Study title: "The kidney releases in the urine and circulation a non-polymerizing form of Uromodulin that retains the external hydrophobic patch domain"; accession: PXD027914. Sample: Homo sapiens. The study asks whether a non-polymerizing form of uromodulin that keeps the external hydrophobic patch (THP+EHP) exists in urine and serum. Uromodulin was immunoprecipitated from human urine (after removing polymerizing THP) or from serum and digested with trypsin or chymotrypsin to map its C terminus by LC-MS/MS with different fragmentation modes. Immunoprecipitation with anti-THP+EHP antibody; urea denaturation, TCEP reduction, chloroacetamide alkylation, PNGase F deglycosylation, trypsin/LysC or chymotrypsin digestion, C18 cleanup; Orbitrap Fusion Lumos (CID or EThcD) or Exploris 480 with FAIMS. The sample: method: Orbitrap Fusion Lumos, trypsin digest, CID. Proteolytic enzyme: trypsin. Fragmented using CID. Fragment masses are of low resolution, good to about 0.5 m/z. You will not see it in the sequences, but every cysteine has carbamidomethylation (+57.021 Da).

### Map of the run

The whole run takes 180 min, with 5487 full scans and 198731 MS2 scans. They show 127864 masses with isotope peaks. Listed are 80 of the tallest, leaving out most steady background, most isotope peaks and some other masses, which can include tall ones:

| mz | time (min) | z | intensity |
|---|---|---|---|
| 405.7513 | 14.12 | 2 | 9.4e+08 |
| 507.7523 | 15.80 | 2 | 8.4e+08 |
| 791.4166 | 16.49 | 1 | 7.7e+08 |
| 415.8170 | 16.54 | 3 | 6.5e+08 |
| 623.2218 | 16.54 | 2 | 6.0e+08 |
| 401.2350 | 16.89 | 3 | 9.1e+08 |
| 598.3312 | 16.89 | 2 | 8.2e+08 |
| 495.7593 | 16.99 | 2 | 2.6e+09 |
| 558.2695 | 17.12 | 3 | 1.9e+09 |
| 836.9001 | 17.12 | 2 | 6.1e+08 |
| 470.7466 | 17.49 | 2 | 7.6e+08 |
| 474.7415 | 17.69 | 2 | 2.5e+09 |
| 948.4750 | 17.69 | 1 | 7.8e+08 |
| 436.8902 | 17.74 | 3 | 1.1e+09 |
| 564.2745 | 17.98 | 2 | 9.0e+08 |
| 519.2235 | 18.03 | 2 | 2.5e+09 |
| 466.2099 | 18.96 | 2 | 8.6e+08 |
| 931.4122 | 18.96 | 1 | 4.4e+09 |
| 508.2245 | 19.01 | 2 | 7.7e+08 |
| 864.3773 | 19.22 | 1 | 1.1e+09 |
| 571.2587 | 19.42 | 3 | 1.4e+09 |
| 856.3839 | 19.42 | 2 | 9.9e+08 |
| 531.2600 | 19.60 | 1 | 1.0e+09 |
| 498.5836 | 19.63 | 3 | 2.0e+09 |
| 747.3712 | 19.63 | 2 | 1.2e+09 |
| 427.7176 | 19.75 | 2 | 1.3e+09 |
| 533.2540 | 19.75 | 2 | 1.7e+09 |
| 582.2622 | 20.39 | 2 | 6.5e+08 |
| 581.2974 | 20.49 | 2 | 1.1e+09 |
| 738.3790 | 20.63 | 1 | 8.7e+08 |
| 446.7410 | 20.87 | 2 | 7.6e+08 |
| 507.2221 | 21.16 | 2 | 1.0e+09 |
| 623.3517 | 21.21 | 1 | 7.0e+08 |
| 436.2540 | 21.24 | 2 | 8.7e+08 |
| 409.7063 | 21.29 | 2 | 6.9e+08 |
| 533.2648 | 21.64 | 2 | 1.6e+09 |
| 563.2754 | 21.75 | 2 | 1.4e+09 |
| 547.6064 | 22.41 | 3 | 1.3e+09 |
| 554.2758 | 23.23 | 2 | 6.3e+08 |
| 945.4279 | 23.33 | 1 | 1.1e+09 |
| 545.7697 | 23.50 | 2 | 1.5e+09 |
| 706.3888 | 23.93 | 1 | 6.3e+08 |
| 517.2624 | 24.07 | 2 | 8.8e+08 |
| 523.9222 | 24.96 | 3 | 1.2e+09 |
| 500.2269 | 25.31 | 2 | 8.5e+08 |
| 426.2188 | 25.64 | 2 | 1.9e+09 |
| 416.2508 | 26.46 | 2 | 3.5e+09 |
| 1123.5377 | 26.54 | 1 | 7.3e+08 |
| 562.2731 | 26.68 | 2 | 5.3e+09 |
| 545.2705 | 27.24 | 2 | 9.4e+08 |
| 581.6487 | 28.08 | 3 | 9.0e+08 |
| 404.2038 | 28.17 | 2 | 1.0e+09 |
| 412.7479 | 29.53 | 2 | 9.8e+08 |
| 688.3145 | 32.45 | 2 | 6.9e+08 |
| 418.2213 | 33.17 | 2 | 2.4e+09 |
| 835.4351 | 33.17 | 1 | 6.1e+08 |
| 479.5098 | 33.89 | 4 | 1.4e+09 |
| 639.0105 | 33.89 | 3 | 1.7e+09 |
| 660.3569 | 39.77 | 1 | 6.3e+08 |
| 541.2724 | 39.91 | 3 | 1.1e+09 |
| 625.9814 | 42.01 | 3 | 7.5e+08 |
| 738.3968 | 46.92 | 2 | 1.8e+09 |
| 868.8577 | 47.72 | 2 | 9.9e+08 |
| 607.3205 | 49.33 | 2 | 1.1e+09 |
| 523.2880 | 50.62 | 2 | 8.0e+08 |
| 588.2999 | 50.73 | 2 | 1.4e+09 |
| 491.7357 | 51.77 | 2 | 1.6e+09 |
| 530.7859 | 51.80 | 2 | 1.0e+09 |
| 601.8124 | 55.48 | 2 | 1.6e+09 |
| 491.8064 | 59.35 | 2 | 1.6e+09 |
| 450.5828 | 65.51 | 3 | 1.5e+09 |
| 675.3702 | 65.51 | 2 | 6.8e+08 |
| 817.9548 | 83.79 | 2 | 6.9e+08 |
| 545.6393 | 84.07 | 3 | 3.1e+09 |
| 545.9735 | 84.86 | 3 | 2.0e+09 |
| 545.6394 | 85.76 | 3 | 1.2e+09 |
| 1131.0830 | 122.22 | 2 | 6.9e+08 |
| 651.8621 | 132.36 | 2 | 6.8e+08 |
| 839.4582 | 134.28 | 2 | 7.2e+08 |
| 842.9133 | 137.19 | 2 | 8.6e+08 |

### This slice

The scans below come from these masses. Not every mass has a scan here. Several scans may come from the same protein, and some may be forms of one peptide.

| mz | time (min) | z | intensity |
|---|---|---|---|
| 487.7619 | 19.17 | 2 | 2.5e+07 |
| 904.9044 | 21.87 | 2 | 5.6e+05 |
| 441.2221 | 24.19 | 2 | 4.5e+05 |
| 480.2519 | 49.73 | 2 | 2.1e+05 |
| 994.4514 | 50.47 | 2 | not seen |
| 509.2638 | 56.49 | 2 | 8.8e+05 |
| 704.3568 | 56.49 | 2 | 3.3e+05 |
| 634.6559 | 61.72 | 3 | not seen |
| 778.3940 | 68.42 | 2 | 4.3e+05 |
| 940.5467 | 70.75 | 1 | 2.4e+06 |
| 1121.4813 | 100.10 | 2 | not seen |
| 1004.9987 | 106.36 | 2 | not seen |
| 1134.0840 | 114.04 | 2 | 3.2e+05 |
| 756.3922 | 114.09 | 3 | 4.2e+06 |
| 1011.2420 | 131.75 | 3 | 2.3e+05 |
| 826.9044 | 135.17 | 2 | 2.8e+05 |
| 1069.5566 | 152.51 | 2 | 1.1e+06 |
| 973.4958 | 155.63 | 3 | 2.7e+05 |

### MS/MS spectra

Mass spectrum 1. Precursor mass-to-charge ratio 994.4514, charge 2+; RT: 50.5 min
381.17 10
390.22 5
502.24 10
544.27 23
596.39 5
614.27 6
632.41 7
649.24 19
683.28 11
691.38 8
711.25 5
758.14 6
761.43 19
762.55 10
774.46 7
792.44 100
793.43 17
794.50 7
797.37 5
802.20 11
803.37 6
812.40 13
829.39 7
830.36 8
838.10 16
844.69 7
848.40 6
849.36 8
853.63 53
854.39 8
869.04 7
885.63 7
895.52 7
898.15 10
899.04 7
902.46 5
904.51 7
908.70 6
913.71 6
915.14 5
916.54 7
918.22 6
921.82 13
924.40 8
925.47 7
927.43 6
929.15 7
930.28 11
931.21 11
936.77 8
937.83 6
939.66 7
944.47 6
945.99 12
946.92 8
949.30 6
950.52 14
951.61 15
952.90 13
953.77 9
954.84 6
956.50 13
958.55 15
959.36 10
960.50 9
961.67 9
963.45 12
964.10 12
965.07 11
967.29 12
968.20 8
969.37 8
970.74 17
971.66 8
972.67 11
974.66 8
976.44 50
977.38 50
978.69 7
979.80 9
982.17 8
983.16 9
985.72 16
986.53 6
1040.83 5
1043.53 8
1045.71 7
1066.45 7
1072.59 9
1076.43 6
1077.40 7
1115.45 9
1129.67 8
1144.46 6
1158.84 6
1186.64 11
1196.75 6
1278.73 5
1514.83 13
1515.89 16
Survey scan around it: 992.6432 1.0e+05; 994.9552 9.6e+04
Fragment annotation: 390.22 y3, 502.24 y4-NH3, 632.41 y5, 761.43 y6, 762.55 y6 isotope, 802.20 b8, 803.37 b8 isotope, 838.10 y15^2+, 916.54 b10, 958.55 y8-NH3, 959.36 y8-NH3 isotope, 985.72 precursor-H2O^2+, 1072.59 y9, 1129.67 y10, 1186.64 y11, 1514.83 y14
Top candidate: AGGQCPACGGPTLELESQR, probability 90%

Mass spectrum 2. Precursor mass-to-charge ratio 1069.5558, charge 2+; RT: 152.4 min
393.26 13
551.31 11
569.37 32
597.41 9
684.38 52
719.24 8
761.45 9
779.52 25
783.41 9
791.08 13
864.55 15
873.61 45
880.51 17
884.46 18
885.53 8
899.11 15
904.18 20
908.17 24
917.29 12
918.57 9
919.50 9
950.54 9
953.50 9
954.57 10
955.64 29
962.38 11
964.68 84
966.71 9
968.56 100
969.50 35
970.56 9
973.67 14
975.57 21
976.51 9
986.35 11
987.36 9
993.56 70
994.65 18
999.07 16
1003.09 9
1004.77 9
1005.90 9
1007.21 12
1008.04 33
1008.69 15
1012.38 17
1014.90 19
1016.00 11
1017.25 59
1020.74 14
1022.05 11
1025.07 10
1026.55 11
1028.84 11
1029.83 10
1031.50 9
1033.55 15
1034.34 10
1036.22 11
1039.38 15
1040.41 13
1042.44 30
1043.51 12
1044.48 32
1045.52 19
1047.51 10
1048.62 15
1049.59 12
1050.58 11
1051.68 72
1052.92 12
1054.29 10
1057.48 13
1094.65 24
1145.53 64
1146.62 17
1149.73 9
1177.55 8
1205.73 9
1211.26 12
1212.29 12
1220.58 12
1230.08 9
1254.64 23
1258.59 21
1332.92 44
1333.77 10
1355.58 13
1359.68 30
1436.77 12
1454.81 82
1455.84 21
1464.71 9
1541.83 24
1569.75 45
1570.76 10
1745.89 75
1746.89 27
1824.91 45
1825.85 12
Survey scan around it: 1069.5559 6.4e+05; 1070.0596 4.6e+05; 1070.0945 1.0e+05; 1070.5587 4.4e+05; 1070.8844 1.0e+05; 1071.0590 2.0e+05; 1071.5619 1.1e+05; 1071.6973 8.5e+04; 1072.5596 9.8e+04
Fragment annotation: 393.26 b4-H2O or y4, 597.41 y6, 684.38 y7, 761.45 b8-H2O, 779.52 b8, 783.41 y8, 880.51 b9, 884.46 y9, 885.53 y9 isotope, 975.57 b10-H2O, 976.51 b10-H2O isotope, 993.56 b10, 994.65 b10 isotope, 1044.48 y10, 1045.52 y10 isotope, 1094.65 b11, 1145.53 y11, 1146.62 y11 isotope, 1254.64 b12, 1258.59 y12, 1359.68 y13, 1436.77 b14-H2O, 1454.81 b14, 1455.84 b14 isotope, 1541.83 b15, 1745.89 b17, 1746.89 b17 isotope, 1824.91 y18, 1825.85 y18 isotope
Top candidate: LVTPTPGLTLTCTVSGFSLSS, probability 99%

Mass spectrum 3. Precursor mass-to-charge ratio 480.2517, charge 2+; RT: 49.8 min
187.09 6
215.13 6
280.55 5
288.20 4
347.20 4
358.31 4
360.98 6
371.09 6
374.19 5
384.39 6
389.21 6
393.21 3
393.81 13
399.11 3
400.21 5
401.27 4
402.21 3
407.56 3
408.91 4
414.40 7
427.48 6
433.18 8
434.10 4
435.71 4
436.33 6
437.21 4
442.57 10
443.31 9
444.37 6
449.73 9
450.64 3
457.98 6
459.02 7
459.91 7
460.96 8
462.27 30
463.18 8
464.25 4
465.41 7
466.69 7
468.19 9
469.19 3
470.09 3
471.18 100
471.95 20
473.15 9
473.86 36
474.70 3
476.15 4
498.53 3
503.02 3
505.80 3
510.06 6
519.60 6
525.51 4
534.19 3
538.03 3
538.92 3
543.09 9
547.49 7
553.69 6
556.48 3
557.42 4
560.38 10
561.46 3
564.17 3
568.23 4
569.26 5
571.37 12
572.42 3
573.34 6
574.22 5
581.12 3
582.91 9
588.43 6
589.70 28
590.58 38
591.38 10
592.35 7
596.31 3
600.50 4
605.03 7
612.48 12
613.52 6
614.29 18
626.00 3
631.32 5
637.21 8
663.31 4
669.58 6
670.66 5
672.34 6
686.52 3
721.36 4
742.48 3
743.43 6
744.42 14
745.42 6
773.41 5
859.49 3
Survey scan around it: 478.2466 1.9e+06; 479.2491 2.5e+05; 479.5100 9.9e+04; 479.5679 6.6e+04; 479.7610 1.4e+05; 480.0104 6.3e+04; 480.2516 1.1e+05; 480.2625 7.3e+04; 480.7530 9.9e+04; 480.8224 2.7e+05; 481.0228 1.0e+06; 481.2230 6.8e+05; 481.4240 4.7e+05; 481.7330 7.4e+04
Fragment annotation: none made
Top candidate: not identified

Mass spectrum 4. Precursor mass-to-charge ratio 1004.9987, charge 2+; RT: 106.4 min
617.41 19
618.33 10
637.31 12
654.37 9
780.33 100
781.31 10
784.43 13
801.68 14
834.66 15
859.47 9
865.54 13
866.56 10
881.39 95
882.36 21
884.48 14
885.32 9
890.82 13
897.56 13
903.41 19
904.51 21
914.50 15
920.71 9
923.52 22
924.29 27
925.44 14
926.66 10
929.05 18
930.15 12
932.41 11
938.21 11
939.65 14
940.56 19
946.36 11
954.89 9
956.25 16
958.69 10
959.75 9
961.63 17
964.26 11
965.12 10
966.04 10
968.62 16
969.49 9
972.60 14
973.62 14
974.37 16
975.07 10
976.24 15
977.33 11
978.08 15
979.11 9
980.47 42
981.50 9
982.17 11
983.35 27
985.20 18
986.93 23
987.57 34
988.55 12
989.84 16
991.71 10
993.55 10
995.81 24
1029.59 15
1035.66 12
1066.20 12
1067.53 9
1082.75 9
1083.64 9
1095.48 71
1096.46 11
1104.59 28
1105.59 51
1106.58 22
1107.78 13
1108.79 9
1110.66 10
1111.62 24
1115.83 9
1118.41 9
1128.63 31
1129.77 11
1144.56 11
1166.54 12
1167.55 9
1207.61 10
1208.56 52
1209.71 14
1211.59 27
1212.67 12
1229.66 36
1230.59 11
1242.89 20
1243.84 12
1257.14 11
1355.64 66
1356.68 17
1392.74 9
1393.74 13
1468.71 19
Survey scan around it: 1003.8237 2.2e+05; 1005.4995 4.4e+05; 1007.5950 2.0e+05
Fragment annotation: 637.31 b6-NH3, 654.37 b6, 780.33 y6, 781.31 y6 isotope, 784.43 b7-NH3, 881.39 y7, 882.36 y7 isotope, 914.50 b8, 980.47 y8, 981.50 y8 isotope, 1029.59 b9, 1095.48 y9, 1096.46 y9 isotope, 1111.62 b10-NH3, 1128.63 b10, 1129.77 b10 isotope, 1208.56 y10, 1209.71 y10 isotope, 1229.66 b11, 1230.59 b11 isotope, 1355.64 y11, 1356.68 y11 isotope, 1468.71 y12
Top candidate: IQGNQLFLN[Deamidated]VTPDYEEK, probability 99%

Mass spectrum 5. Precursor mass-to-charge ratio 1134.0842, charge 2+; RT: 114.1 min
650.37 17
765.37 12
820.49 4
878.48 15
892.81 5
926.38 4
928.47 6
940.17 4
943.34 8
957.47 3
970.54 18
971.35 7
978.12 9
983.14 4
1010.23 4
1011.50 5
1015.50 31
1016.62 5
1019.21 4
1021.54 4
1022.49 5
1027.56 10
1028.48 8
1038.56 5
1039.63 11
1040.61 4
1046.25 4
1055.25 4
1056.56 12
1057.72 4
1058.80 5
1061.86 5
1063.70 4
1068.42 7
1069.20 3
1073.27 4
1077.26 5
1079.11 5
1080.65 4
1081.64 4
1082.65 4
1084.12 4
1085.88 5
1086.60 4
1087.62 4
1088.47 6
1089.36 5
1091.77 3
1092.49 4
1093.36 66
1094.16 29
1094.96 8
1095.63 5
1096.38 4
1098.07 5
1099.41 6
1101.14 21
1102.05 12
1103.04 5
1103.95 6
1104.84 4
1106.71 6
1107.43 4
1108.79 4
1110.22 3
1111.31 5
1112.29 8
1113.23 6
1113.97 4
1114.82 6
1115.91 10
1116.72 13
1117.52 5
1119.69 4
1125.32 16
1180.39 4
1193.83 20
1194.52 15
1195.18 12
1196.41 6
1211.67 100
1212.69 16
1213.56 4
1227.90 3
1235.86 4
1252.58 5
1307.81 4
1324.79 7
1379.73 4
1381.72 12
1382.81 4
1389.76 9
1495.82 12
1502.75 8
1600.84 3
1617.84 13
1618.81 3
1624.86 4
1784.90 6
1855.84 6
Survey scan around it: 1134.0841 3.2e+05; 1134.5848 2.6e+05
Fragment annotation: 650.37 y5, 765.37 y6, 878.48 y7, 926.38 b9-NH3, 928.47 y16^2+, 978.12 y17^2+, 1015.50 y8, 1016.62 y8 isotope, 1027.56 y18^2+, 1038.56 b10-H2O, 1056.56 b10, 1057.72 b10 isotope, 1125.32 precursor-H2O^2+, 1211.67 y10, 1212.69 y10 isotope, 1252.58 b12, 1307.81 y11-NH3, 1324.79 y11, 1381.72 y12, 1382.81 y12 isotope, 1389.76 b13, 1495.82 y13, 1502.75 b14, 1600.84 b15-NH3, 1617.84 b15, 1618.81 b15 isotope, 1624.86 y14, 1784.90 y15, 1855.84 y16
Top candidate: NVVVACENGLPVHLDQSIFR, probability 99%

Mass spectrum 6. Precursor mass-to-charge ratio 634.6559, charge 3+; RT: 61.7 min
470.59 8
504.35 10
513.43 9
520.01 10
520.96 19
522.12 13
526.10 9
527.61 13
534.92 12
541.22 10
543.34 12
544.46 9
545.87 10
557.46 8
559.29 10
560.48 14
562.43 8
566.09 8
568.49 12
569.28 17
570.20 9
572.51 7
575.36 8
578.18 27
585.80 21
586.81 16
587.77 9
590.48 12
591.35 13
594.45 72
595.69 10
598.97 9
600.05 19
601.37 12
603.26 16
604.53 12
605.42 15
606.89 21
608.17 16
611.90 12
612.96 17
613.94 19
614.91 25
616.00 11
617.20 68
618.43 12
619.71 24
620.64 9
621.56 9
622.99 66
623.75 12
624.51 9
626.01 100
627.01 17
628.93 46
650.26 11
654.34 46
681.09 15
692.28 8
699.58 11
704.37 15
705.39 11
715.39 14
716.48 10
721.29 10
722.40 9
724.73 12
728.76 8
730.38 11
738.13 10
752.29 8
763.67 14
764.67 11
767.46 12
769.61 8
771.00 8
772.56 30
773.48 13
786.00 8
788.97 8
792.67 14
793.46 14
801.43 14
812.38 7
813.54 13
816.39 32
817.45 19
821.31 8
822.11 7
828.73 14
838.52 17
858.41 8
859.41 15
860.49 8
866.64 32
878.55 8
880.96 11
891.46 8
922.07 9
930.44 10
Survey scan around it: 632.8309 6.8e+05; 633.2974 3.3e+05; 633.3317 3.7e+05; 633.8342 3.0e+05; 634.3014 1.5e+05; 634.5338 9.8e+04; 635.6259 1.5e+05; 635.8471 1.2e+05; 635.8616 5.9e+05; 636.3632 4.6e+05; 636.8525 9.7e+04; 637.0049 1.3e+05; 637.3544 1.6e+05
Fragment annotation: 594.45 b11^2+, 628.93 precursor-H2O^3+, 715.39 y6, 772.56 y13^2+, 812.38 b15-H2O^2+, 816.39 y7, 817.45 y7 isotope, 859.41 b8, 860.49 b8 isotope, 866.64 y15^2+, 878.55 b16^2+, 930.44 y8
Top candidate: GLTSPCKDINTFIHGNK, probability 99%

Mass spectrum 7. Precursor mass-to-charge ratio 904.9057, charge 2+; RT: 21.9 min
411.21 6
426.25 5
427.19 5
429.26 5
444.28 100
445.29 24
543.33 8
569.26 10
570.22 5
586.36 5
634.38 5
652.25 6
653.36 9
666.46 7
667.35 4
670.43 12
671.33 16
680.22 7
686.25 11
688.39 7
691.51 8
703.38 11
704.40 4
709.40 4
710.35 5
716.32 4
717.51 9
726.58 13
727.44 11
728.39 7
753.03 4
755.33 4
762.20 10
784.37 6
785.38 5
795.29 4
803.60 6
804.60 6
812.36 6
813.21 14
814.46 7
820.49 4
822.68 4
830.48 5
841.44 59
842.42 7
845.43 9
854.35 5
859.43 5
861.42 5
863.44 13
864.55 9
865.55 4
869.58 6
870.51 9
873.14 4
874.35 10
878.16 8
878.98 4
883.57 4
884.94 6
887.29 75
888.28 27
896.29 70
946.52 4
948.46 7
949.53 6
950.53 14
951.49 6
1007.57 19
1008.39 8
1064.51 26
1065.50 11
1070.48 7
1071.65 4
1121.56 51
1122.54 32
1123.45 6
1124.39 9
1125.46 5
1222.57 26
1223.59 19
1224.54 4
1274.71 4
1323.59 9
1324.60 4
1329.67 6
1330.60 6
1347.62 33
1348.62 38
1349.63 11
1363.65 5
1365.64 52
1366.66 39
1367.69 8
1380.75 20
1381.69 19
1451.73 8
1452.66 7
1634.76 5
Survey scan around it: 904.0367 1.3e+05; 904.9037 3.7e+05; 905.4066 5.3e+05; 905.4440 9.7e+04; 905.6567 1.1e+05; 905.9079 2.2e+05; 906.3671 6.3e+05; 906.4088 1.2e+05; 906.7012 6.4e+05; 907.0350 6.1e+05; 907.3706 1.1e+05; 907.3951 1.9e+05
Fragment annotation: 411.21 b5-H2O, 426.25 y4-H2O, 429.26 b5, 444.28 y4, 445.29 y4 isotope, 543.33 y5, 569.26 b7-H2O, 653.36 y13-H2O^2+, 670.43 b8-H2O, 671.33 b8-NH3, 688.39 b8, 703.38 y6, 704.40 y6 isotope, 717.51 y15-H2O^2+ or a9, 726.58 y15^2+, 762.20 y16^2+, 784.37 b10-H2O, 841.44 b11-H2O, 845.43 y7-H2O, 859.43 b11, 863.44 y7, 869.58 y18^2+, 896.29 precursor-H2O^2+, 946.52 b12, 950.53 y8, 951.49 y8 isotope, 1007.57 y9, 1008.39 y9 isotope, 1064.51 y10, 1065.50 y10 isotope, 1121.56 y11, 1122.54 y11 isotope, 1222.57 y12, 1223.59 y12 isotope, 1323.59 y13, 1324.60 y13 isotope, 1347.62 b15-H2O, 1348.62 b15-NH3, 1349.63 b15-NH3 isotope, 1363.65 y14-NH3, 1365.64 b15, 1366.66 b15 isotope, 1380.75 y14, 1381.69 y14 isotope, 1451.73 y15, 1452.66 y15 isotope, 1634.76 b18
Top candidate: ANTAAGTTGGGSCCVPTAR, probability 99%

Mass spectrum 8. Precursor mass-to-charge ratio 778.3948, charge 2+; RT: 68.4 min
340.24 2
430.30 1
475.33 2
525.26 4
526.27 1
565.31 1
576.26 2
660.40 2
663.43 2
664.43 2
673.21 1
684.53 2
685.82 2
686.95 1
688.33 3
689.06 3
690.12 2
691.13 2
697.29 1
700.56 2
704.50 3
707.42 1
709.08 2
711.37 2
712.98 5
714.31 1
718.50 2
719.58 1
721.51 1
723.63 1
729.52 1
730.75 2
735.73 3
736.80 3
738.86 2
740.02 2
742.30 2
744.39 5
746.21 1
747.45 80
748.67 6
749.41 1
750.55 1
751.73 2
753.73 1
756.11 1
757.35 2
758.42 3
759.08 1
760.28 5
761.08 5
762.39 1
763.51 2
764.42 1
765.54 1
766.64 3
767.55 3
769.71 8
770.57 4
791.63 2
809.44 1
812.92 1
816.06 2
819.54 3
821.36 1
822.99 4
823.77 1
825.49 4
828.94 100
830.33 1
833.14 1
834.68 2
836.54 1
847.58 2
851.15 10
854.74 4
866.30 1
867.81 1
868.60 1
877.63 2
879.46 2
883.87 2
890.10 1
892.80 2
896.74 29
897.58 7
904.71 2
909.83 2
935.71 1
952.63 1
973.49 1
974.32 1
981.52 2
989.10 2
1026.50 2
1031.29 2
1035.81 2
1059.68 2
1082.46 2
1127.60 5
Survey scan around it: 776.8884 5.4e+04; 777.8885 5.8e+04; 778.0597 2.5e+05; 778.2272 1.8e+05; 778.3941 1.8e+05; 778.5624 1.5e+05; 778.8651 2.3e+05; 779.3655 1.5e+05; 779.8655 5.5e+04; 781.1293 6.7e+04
Fragment annotation: none made
Top candidate: unknown

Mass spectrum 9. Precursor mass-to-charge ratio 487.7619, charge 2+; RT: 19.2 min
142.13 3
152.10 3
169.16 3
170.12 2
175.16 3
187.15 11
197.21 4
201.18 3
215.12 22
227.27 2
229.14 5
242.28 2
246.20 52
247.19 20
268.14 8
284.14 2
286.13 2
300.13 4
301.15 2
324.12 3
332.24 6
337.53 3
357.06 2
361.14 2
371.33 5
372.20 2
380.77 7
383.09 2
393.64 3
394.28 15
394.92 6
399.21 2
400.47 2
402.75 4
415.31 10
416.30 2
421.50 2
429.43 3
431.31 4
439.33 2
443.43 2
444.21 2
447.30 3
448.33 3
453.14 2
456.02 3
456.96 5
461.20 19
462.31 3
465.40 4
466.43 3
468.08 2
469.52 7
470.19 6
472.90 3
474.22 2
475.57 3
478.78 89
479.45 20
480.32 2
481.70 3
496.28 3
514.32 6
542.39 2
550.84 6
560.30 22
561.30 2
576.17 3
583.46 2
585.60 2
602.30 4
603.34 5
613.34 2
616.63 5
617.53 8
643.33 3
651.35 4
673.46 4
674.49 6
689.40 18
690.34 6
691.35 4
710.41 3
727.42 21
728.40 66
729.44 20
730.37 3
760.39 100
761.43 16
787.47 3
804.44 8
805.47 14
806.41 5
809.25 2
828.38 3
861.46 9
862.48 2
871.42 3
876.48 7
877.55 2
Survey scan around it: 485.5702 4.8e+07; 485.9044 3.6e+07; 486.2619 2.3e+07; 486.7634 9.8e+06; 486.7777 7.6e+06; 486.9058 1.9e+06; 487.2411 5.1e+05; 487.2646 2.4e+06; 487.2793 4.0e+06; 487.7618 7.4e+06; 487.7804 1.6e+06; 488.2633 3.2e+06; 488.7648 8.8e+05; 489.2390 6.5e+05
Fragment annotation: 187.15 a2, 197.21 b2-H2O, 215.12 b2, 268.14 b3-H2O, 332.24 y3, 415.31 b4, 416.30 b4 isotope, 461.20 y4, 462.31 y4 isotope, 478.78 precursor-H2O^2+, 496.28 b5-H2O, 514.32 b5, 542.39 y5-H2O, 560.30 y5, 561.30 y5 isotope, 643.33 b6, 689.40 y6, 690.34 y6 isotope, 760.39 y7, 761.43 y7 isotope, 828.38 b8, 861.46 y8, 862.48 y8 isotope
Top candidate: LTAEVENAK, probability 99%

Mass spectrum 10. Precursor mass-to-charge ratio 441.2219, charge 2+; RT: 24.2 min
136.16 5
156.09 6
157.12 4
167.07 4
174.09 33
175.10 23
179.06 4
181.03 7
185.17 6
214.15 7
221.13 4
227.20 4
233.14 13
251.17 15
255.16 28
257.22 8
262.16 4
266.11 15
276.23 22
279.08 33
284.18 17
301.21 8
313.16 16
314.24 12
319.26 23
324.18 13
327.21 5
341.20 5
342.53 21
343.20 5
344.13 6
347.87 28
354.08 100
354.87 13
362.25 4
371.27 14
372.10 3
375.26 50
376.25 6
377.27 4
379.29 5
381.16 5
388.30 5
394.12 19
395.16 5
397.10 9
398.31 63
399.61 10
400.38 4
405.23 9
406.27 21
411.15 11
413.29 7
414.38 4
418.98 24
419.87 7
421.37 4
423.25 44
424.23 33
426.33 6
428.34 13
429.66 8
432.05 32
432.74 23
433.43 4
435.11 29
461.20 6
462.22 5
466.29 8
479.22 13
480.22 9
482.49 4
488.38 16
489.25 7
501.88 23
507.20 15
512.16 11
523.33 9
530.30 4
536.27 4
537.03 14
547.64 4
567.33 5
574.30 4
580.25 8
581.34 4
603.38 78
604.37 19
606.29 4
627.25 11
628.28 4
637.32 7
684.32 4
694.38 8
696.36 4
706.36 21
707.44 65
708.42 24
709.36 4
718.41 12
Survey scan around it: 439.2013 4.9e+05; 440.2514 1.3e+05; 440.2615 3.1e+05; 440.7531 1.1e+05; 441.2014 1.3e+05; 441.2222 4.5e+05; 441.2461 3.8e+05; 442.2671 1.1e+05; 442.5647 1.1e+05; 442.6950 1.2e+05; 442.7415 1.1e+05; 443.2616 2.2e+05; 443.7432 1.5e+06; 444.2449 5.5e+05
Fragment annotation: 175.10 y1, 251.17 a2, 276.23 y2, 279.08 b2, 375.26 y3, 394.12 b3, 395.16 b3 isotope, 432.05 precursor-H2O^2+, 488.38 y4, 507.20 b4, 603.38 y5, 604.37 y5 isotope, 606.29 b5, 707.44 b6, 708.42 b6 isotope, 718.41 y6
Top candidate: YDDIVTR, probability 99%

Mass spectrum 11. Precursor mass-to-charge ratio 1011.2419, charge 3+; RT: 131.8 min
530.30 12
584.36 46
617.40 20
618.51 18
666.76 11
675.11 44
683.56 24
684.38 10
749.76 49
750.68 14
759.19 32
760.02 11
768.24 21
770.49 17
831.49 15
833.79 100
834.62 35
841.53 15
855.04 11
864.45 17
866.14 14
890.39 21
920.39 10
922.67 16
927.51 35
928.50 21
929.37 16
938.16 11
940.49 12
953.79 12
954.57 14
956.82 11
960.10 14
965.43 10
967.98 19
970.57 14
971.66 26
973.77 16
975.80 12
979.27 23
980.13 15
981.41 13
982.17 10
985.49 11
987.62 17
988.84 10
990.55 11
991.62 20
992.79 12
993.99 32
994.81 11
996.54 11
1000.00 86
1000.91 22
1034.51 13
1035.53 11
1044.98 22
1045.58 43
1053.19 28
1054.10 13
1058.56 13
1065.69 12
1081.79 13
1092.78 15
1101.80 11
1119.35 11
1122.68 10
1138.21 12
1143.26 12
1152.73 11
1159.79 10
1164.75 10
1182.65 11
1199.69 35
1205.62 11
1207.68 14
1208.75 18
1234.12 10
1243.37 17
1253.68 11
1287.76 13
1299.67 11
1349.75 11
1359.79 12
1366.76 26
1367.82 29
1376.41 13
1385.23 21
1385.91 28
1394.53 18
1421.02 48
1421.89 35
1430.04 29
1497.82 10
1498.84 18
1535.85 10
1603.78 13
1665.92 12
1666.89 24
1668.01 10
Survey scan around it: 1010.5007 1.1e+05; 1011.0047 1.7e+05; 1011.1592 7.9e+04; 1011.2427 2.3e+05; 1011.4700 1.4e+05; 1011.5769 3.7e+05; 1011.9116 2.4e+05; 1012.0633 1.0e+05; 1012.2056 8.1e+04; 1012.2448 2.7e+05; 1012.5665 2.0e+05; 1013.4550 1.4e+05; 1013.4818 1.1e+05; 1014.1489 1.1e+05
Fragment annotation: none made
Top candidate: not identified

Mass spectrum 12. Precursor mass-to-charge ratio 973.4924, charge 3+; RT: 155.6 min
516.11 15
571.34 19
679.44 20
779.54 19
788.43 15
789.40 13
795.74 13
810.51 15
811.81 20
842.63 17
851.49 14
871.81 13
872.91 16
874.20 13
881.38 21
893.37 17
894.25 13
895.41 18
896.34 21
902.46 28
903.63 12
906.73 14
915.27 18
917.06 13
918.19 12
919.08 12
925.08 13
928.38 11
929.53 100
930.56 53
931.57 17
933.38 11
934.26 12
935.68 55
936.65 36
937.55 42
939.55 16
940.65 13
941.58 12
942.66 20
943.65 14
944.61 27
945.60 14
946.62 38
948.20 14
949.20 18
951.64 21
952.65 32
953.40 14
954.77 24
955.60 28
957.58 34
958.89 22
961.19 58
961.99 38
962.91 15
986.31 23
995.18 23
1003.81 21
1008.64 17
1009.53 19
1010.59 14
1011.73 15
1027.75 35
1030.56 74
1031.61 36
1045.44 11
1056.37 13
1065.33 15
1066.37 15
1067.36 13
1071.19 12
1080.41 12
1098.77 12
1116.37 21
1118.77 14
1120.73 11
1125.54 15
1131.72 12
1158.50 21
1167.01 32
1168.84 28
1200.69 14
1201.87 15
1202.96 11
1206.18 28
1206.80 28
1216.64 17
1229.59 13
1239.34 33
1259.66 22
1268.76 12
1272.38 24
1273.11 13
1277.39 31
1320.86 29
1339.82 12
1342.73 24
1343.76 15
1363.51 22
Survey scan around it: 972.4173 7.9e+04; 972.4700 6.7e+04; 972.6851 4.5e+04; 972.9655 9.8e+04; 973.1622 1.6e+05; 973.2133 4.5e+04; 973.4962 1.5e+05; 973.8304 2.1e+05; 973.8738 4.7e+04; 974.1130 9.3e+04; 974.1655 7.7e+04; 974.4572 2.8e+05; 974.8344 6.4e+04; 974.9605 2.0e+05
Fragment annotation: 571.34 y5, 788.43 y14^2+, 851.49 b17^2+, 902.46 b9, 903.63 b9 isotope, 929.53 y8, 930.56 y8 isotope, 935.68 b18-H2O^2+ or y17-H2O^2+, 944.61 y17^2+ or b18^2+, 995.18 b19^2+, 1008.64 y18^2+, 1030.56 y9 or b10, 1065.33 y19^2+, 1158.50 b11, 1216.64 y10, 1229.59 b12, 1272.38 b24^2+ or y23-H2O^2+, 1342.73 b13, 1343.76 b13 isotope
Top candidate: SGVISDTELQQALSNGTWTPFNPVTVR at M+1, probability 25%; else SGVISDTELQQALSNGTWTPFN[Deamidated]PVTVR, probability 10%; else SGVISDTELQQALSN[Deamidated]GTWTPFNPVTVR, probability 10%

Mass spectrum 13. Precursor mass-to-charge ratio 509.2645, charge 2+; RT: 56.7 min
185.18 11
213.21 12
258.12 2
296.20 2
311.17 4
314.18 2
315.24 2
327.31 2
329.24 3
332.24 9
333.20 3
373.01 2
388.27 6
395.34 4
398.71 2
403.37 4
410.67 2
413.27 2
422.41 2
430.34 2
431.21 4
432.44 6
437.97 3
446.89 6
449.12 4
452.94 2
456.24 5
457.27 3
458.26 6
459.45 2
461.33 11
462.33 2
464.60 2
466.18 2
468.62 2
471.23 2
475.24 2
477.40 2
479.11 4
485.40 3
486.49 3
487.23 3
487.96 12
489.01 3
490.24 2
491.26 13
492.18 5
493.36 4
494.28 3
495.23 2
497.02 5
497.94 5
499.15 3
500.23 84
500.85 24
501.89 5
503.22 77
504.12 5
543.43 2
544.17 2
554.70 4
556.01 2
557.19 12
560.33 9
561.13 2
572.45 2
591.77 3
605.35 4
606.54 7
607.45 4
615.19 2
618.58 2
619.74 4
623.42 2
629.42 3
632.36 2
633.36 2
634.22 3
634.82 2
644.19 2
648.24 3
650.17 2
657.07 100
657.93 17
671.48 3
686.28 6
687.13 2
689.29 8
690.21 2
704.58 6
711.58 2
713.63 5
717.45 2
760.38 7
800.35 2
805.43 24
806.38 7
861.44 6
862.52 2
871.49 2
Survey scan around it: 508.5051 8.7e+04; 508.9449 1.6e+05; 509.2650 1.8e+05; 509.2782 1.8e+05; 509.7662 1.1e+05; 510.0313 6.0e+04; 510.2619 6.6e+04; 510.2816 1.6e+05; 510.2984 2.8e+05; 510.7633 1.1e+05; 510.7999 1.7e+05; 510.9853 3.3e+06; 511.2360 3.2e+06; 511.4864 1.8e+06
Relative to scan 9, this peptide measures about 43.01 Da heavier. Shared peaks include that scan's y3, y4, y5, y6, y7 and y8. Shifted by that mass: scan 9's b4 to 458.26, b5 to 557.19, b6 to 686.28, b8 to 871.49.
Fragment annotation: 311.17 b3-H2O, 314.18 y3-H2O, 329.24 b3, 332.24 y3, 458.26 b4, 459.45 b4 isotope, 461.33 y4, 462.33 y4 isotope, 500.23 precursor-H2O^2+, 557.19 b5, 560.33 y5, 686.28 b6, 687.13 b6 isotope, 689.29 y6, 690.21 y6 isotope, 760.38 y7, 861.44 y8, 862.52 y8 isotope, 871.49 b8
Top candidate: [Carbamyl]-LTAEVENAK, probability 90%

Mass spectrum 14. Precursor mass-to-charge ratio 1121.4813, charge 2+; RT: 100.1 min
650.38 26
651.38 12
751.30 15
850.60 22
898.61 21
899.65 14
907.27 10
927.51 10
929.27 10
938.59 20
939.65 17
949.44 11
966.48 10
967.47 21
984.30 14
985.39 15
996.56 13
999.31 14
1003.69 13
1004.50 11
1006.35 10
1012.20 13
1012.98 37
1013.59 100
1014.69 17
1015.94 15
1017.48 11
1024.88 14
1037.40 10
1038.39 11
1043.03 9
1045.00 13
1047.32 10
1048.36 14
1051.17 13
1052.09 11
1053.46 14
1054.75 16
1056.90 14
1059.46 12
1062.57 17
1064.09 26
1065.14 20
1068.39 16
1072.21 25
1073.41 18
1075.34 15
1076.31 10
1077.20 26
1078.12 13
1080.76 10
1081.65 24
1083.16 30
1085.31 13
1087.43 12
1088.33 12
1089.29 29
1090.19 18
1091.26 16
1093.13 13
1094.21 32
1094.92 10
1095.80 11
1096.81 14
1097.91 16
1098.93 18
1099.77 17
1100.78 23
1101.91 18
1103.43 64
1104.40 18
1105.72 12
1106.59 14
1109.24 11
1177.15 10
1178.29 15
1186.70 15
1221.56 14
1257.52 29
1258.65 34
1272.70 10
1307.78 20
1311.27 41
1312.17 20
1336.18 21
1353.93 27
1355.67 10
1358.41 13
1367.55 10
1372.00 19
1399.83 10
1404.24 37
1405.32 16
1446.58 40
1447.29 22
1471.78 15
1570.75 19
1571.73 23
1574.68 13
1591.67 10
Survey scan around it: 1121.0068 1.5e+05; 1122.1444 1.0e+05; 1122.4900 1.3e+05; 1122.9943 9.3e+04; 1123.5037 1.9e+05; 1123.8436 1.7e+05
Fragment annotation: 650.38 y5, 651.38 y5 isotope, 751.30 y6 or b7-NH3, 898.61 y7, 899.65 y7 isotope, 966.48 b9-H2O, 967.47 b9-NH3, 1012.98 y17^2+, 1013.59 y8, 1014.69 y8 isotope, 1081.65 b10, 1257.52 y10, 1570.75 y13, 1571.73 y13 isotope, 1574.68 b14-NH3, 1591.67 b14
Top candidate: DTPENNPDTPFDFTPENYK at M+1, probability 40%

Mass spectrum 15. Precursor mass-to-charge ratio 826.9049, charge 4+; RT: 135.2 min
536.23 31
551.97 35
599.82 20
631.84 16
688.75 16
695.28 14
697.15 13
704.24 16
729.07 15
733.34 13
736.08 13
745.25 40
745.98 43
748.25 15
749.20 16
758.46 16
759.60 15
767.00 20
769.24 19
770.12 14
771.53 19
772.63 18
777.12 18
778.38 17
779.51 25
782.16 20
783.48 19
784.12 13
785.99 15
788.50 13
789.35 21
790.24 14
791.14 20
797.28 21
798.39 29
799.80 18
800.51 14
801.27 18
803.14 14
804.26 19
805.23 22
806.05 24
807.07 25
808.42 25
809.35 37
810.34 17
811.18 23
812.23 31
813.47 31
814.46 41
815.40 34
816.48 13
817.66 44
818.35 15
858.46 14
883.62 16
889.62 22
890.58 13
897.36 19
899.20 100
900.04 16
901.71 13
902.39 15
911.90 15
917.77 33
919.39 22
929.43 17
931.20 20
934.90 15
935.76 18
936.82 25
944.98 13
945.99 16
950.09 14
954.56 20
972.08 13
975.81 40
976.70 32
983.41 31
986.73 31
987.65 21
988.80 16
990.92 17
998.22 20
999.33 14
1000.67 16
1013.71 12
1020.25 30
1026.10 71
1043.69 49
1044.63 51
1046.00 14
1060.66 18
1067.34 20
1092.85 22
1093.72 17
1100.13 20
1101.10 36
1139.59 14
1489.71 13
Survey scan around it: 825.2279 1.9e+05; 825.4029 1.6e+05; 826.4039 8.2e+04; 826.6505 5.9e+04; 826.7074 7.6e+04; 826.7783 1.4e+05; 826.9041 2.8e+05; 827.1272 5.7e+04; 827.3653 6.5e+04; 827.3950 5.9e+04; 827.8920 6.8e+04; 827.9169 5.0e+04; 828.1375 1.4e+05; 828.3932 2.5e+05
Fragment annotation: none made
Top candidate: not identified

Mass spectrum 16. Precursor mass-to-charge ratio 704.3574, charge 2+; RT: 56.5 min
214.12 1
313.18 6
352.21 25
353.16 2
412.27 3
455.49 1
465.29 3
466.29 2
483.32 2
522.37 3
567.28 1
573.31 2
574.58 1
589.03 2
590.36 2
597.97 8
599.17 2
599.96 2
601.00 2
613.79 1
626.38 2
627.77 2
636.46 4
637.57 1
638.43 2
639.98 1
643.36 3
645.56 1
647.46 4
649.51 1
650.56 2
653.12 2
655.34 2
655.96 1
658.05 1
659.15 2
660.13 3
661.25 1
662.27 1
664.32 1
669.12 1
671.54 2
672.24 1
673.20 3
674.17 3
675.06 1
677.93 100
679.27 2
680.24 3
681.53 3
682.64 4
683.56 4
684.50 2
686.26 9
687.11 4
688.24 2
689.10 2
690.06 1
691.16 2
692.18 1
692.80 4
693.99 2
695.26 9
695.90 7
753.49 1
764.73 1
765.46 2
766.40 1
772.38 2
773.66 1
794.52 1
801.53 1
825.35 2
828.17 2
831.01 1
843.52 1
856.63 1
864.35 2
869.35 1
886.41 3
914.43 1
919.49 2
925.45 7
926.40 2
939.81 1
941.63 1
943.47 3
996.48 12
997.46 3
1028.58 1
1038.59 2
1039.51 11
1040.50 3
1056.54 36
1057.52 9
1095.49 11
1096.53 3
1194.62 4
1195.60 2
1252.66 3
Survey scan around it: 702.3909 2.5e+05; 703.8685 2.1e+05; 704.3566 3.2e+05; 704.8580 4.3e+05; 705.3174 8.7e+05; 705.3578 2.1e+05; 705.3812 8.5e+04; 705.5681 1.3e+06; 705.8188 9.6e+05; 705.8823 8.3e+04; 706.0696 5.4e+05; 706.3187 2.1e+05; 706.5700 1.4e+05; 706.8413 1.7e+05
Relative to scan 5, this peptide measures about 859.45 Da lighter. The peaks in common include scan 5's b10 and b12. Shifted by that mass: that scan's b14 to 643.36 (b6 here), y10 to 352.21 (y3 here), y12 to 522.37 (y5 here), y13 to 636.46 (y6 here), y16 to 996.48 (y9 here).
Fragment annotation: 313.18 b3, 352.21 y3, 353.16 y3 isotope, 412.27 b4, 522.37 y5, 597.97 y11^2+, 636.46 y6, 637.57 y6 isotope, 643.36 b6, 647.46 y12^2+, 695.26 precursor-H2O^2+, 886.41 b8, 943.47 b9, 996.48 y9, 997.46 y9 isotope, 1039.51 b10-NH3, 1040.50 b10-NH3 isotope, 1056.54 b10, 1057.52 b10 isotope, 1095.49 y10, 1096.53 y10 isotope, 1194.62 y11, 1195.60 y11 isotope, 1252.66 b12
Top candidate: NVVVACENGLPVH, probability 99%

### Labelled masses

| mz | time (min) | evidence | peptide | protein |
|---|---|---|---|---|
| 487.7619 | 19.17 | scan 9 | LTAEVENAK | KRT86 (or a close relative), a contaminant |
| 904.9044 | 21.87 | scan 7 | ANTAAGTTGGGSCCVPTAR | INHBC |
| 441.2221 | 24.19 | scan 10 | YDDIVTR | KRT86 (or a close relative), a contaminant |
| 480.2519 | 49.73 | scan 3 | unknown | - |
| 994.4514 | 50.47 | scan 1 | AGGQCPACGGPTLELESQR | INHBC |
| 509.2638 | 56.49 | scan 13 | [Carbamyl]-LTAEVENAK | KRT86 (or a close relative), a contaminant |
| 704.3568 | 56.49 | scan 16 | NVVVACENGLPVH | ANG |
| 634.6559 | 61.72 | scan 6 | GLTSPCKDINTFIHGNK | ANG |
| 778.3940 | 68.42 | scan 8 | unknown | - |
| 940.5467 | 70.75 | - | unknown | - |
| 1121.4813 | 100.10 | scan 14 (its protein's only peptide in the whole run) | DTPENNPDTPFDFTPENYK at M+1 (only a guess) | NDUFV2, if the peptide is right (rests on one peptide) |
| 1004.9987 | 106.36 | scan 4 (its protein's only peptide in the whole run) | IQGNQLFLN[Deamidated]VTPDYEEK | CDHR5 (rests on one peptide) |
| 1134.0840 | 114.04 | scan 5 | NVVVACENGLPVHLDQSIFR | ANG |
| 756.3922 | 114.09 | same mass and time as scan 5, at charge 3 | NVVVACENGLPVHLDQSIFR | ANG |
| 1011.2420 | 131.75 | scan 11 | unknown | - |
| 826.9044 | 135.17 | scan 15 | unknown | - |
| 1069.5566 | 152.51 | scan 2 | LVTPTPGLTLTCTVSGFSLSS | - |
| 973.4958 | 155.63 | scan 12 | SGVISDTELQQALSNGTWTPFNPVTVR at M+1 (only a guess) | PDCD6, if the peptide is right |

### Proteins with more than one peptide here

- Scans 1 and 7: 2 peptides of Inhibin beta C chain (INHBC, P55103). These scans cover residues 22-40 and 304-322 of its 352 residues.
- Scans 5, 6 and 16: 3 peptides of Angiogenin (ANG, P03950). These scans cover residues 58-74 and 126-145 of its 147 residues.
- Scans 9, 10 and 13: 2 peptides of Keratin, type II cuticular Hb6 (KRT86, O43790), a common contaminant. These scans cover residues 282-288 and 332-340 of its 486 residues. Each could also come from a close relative.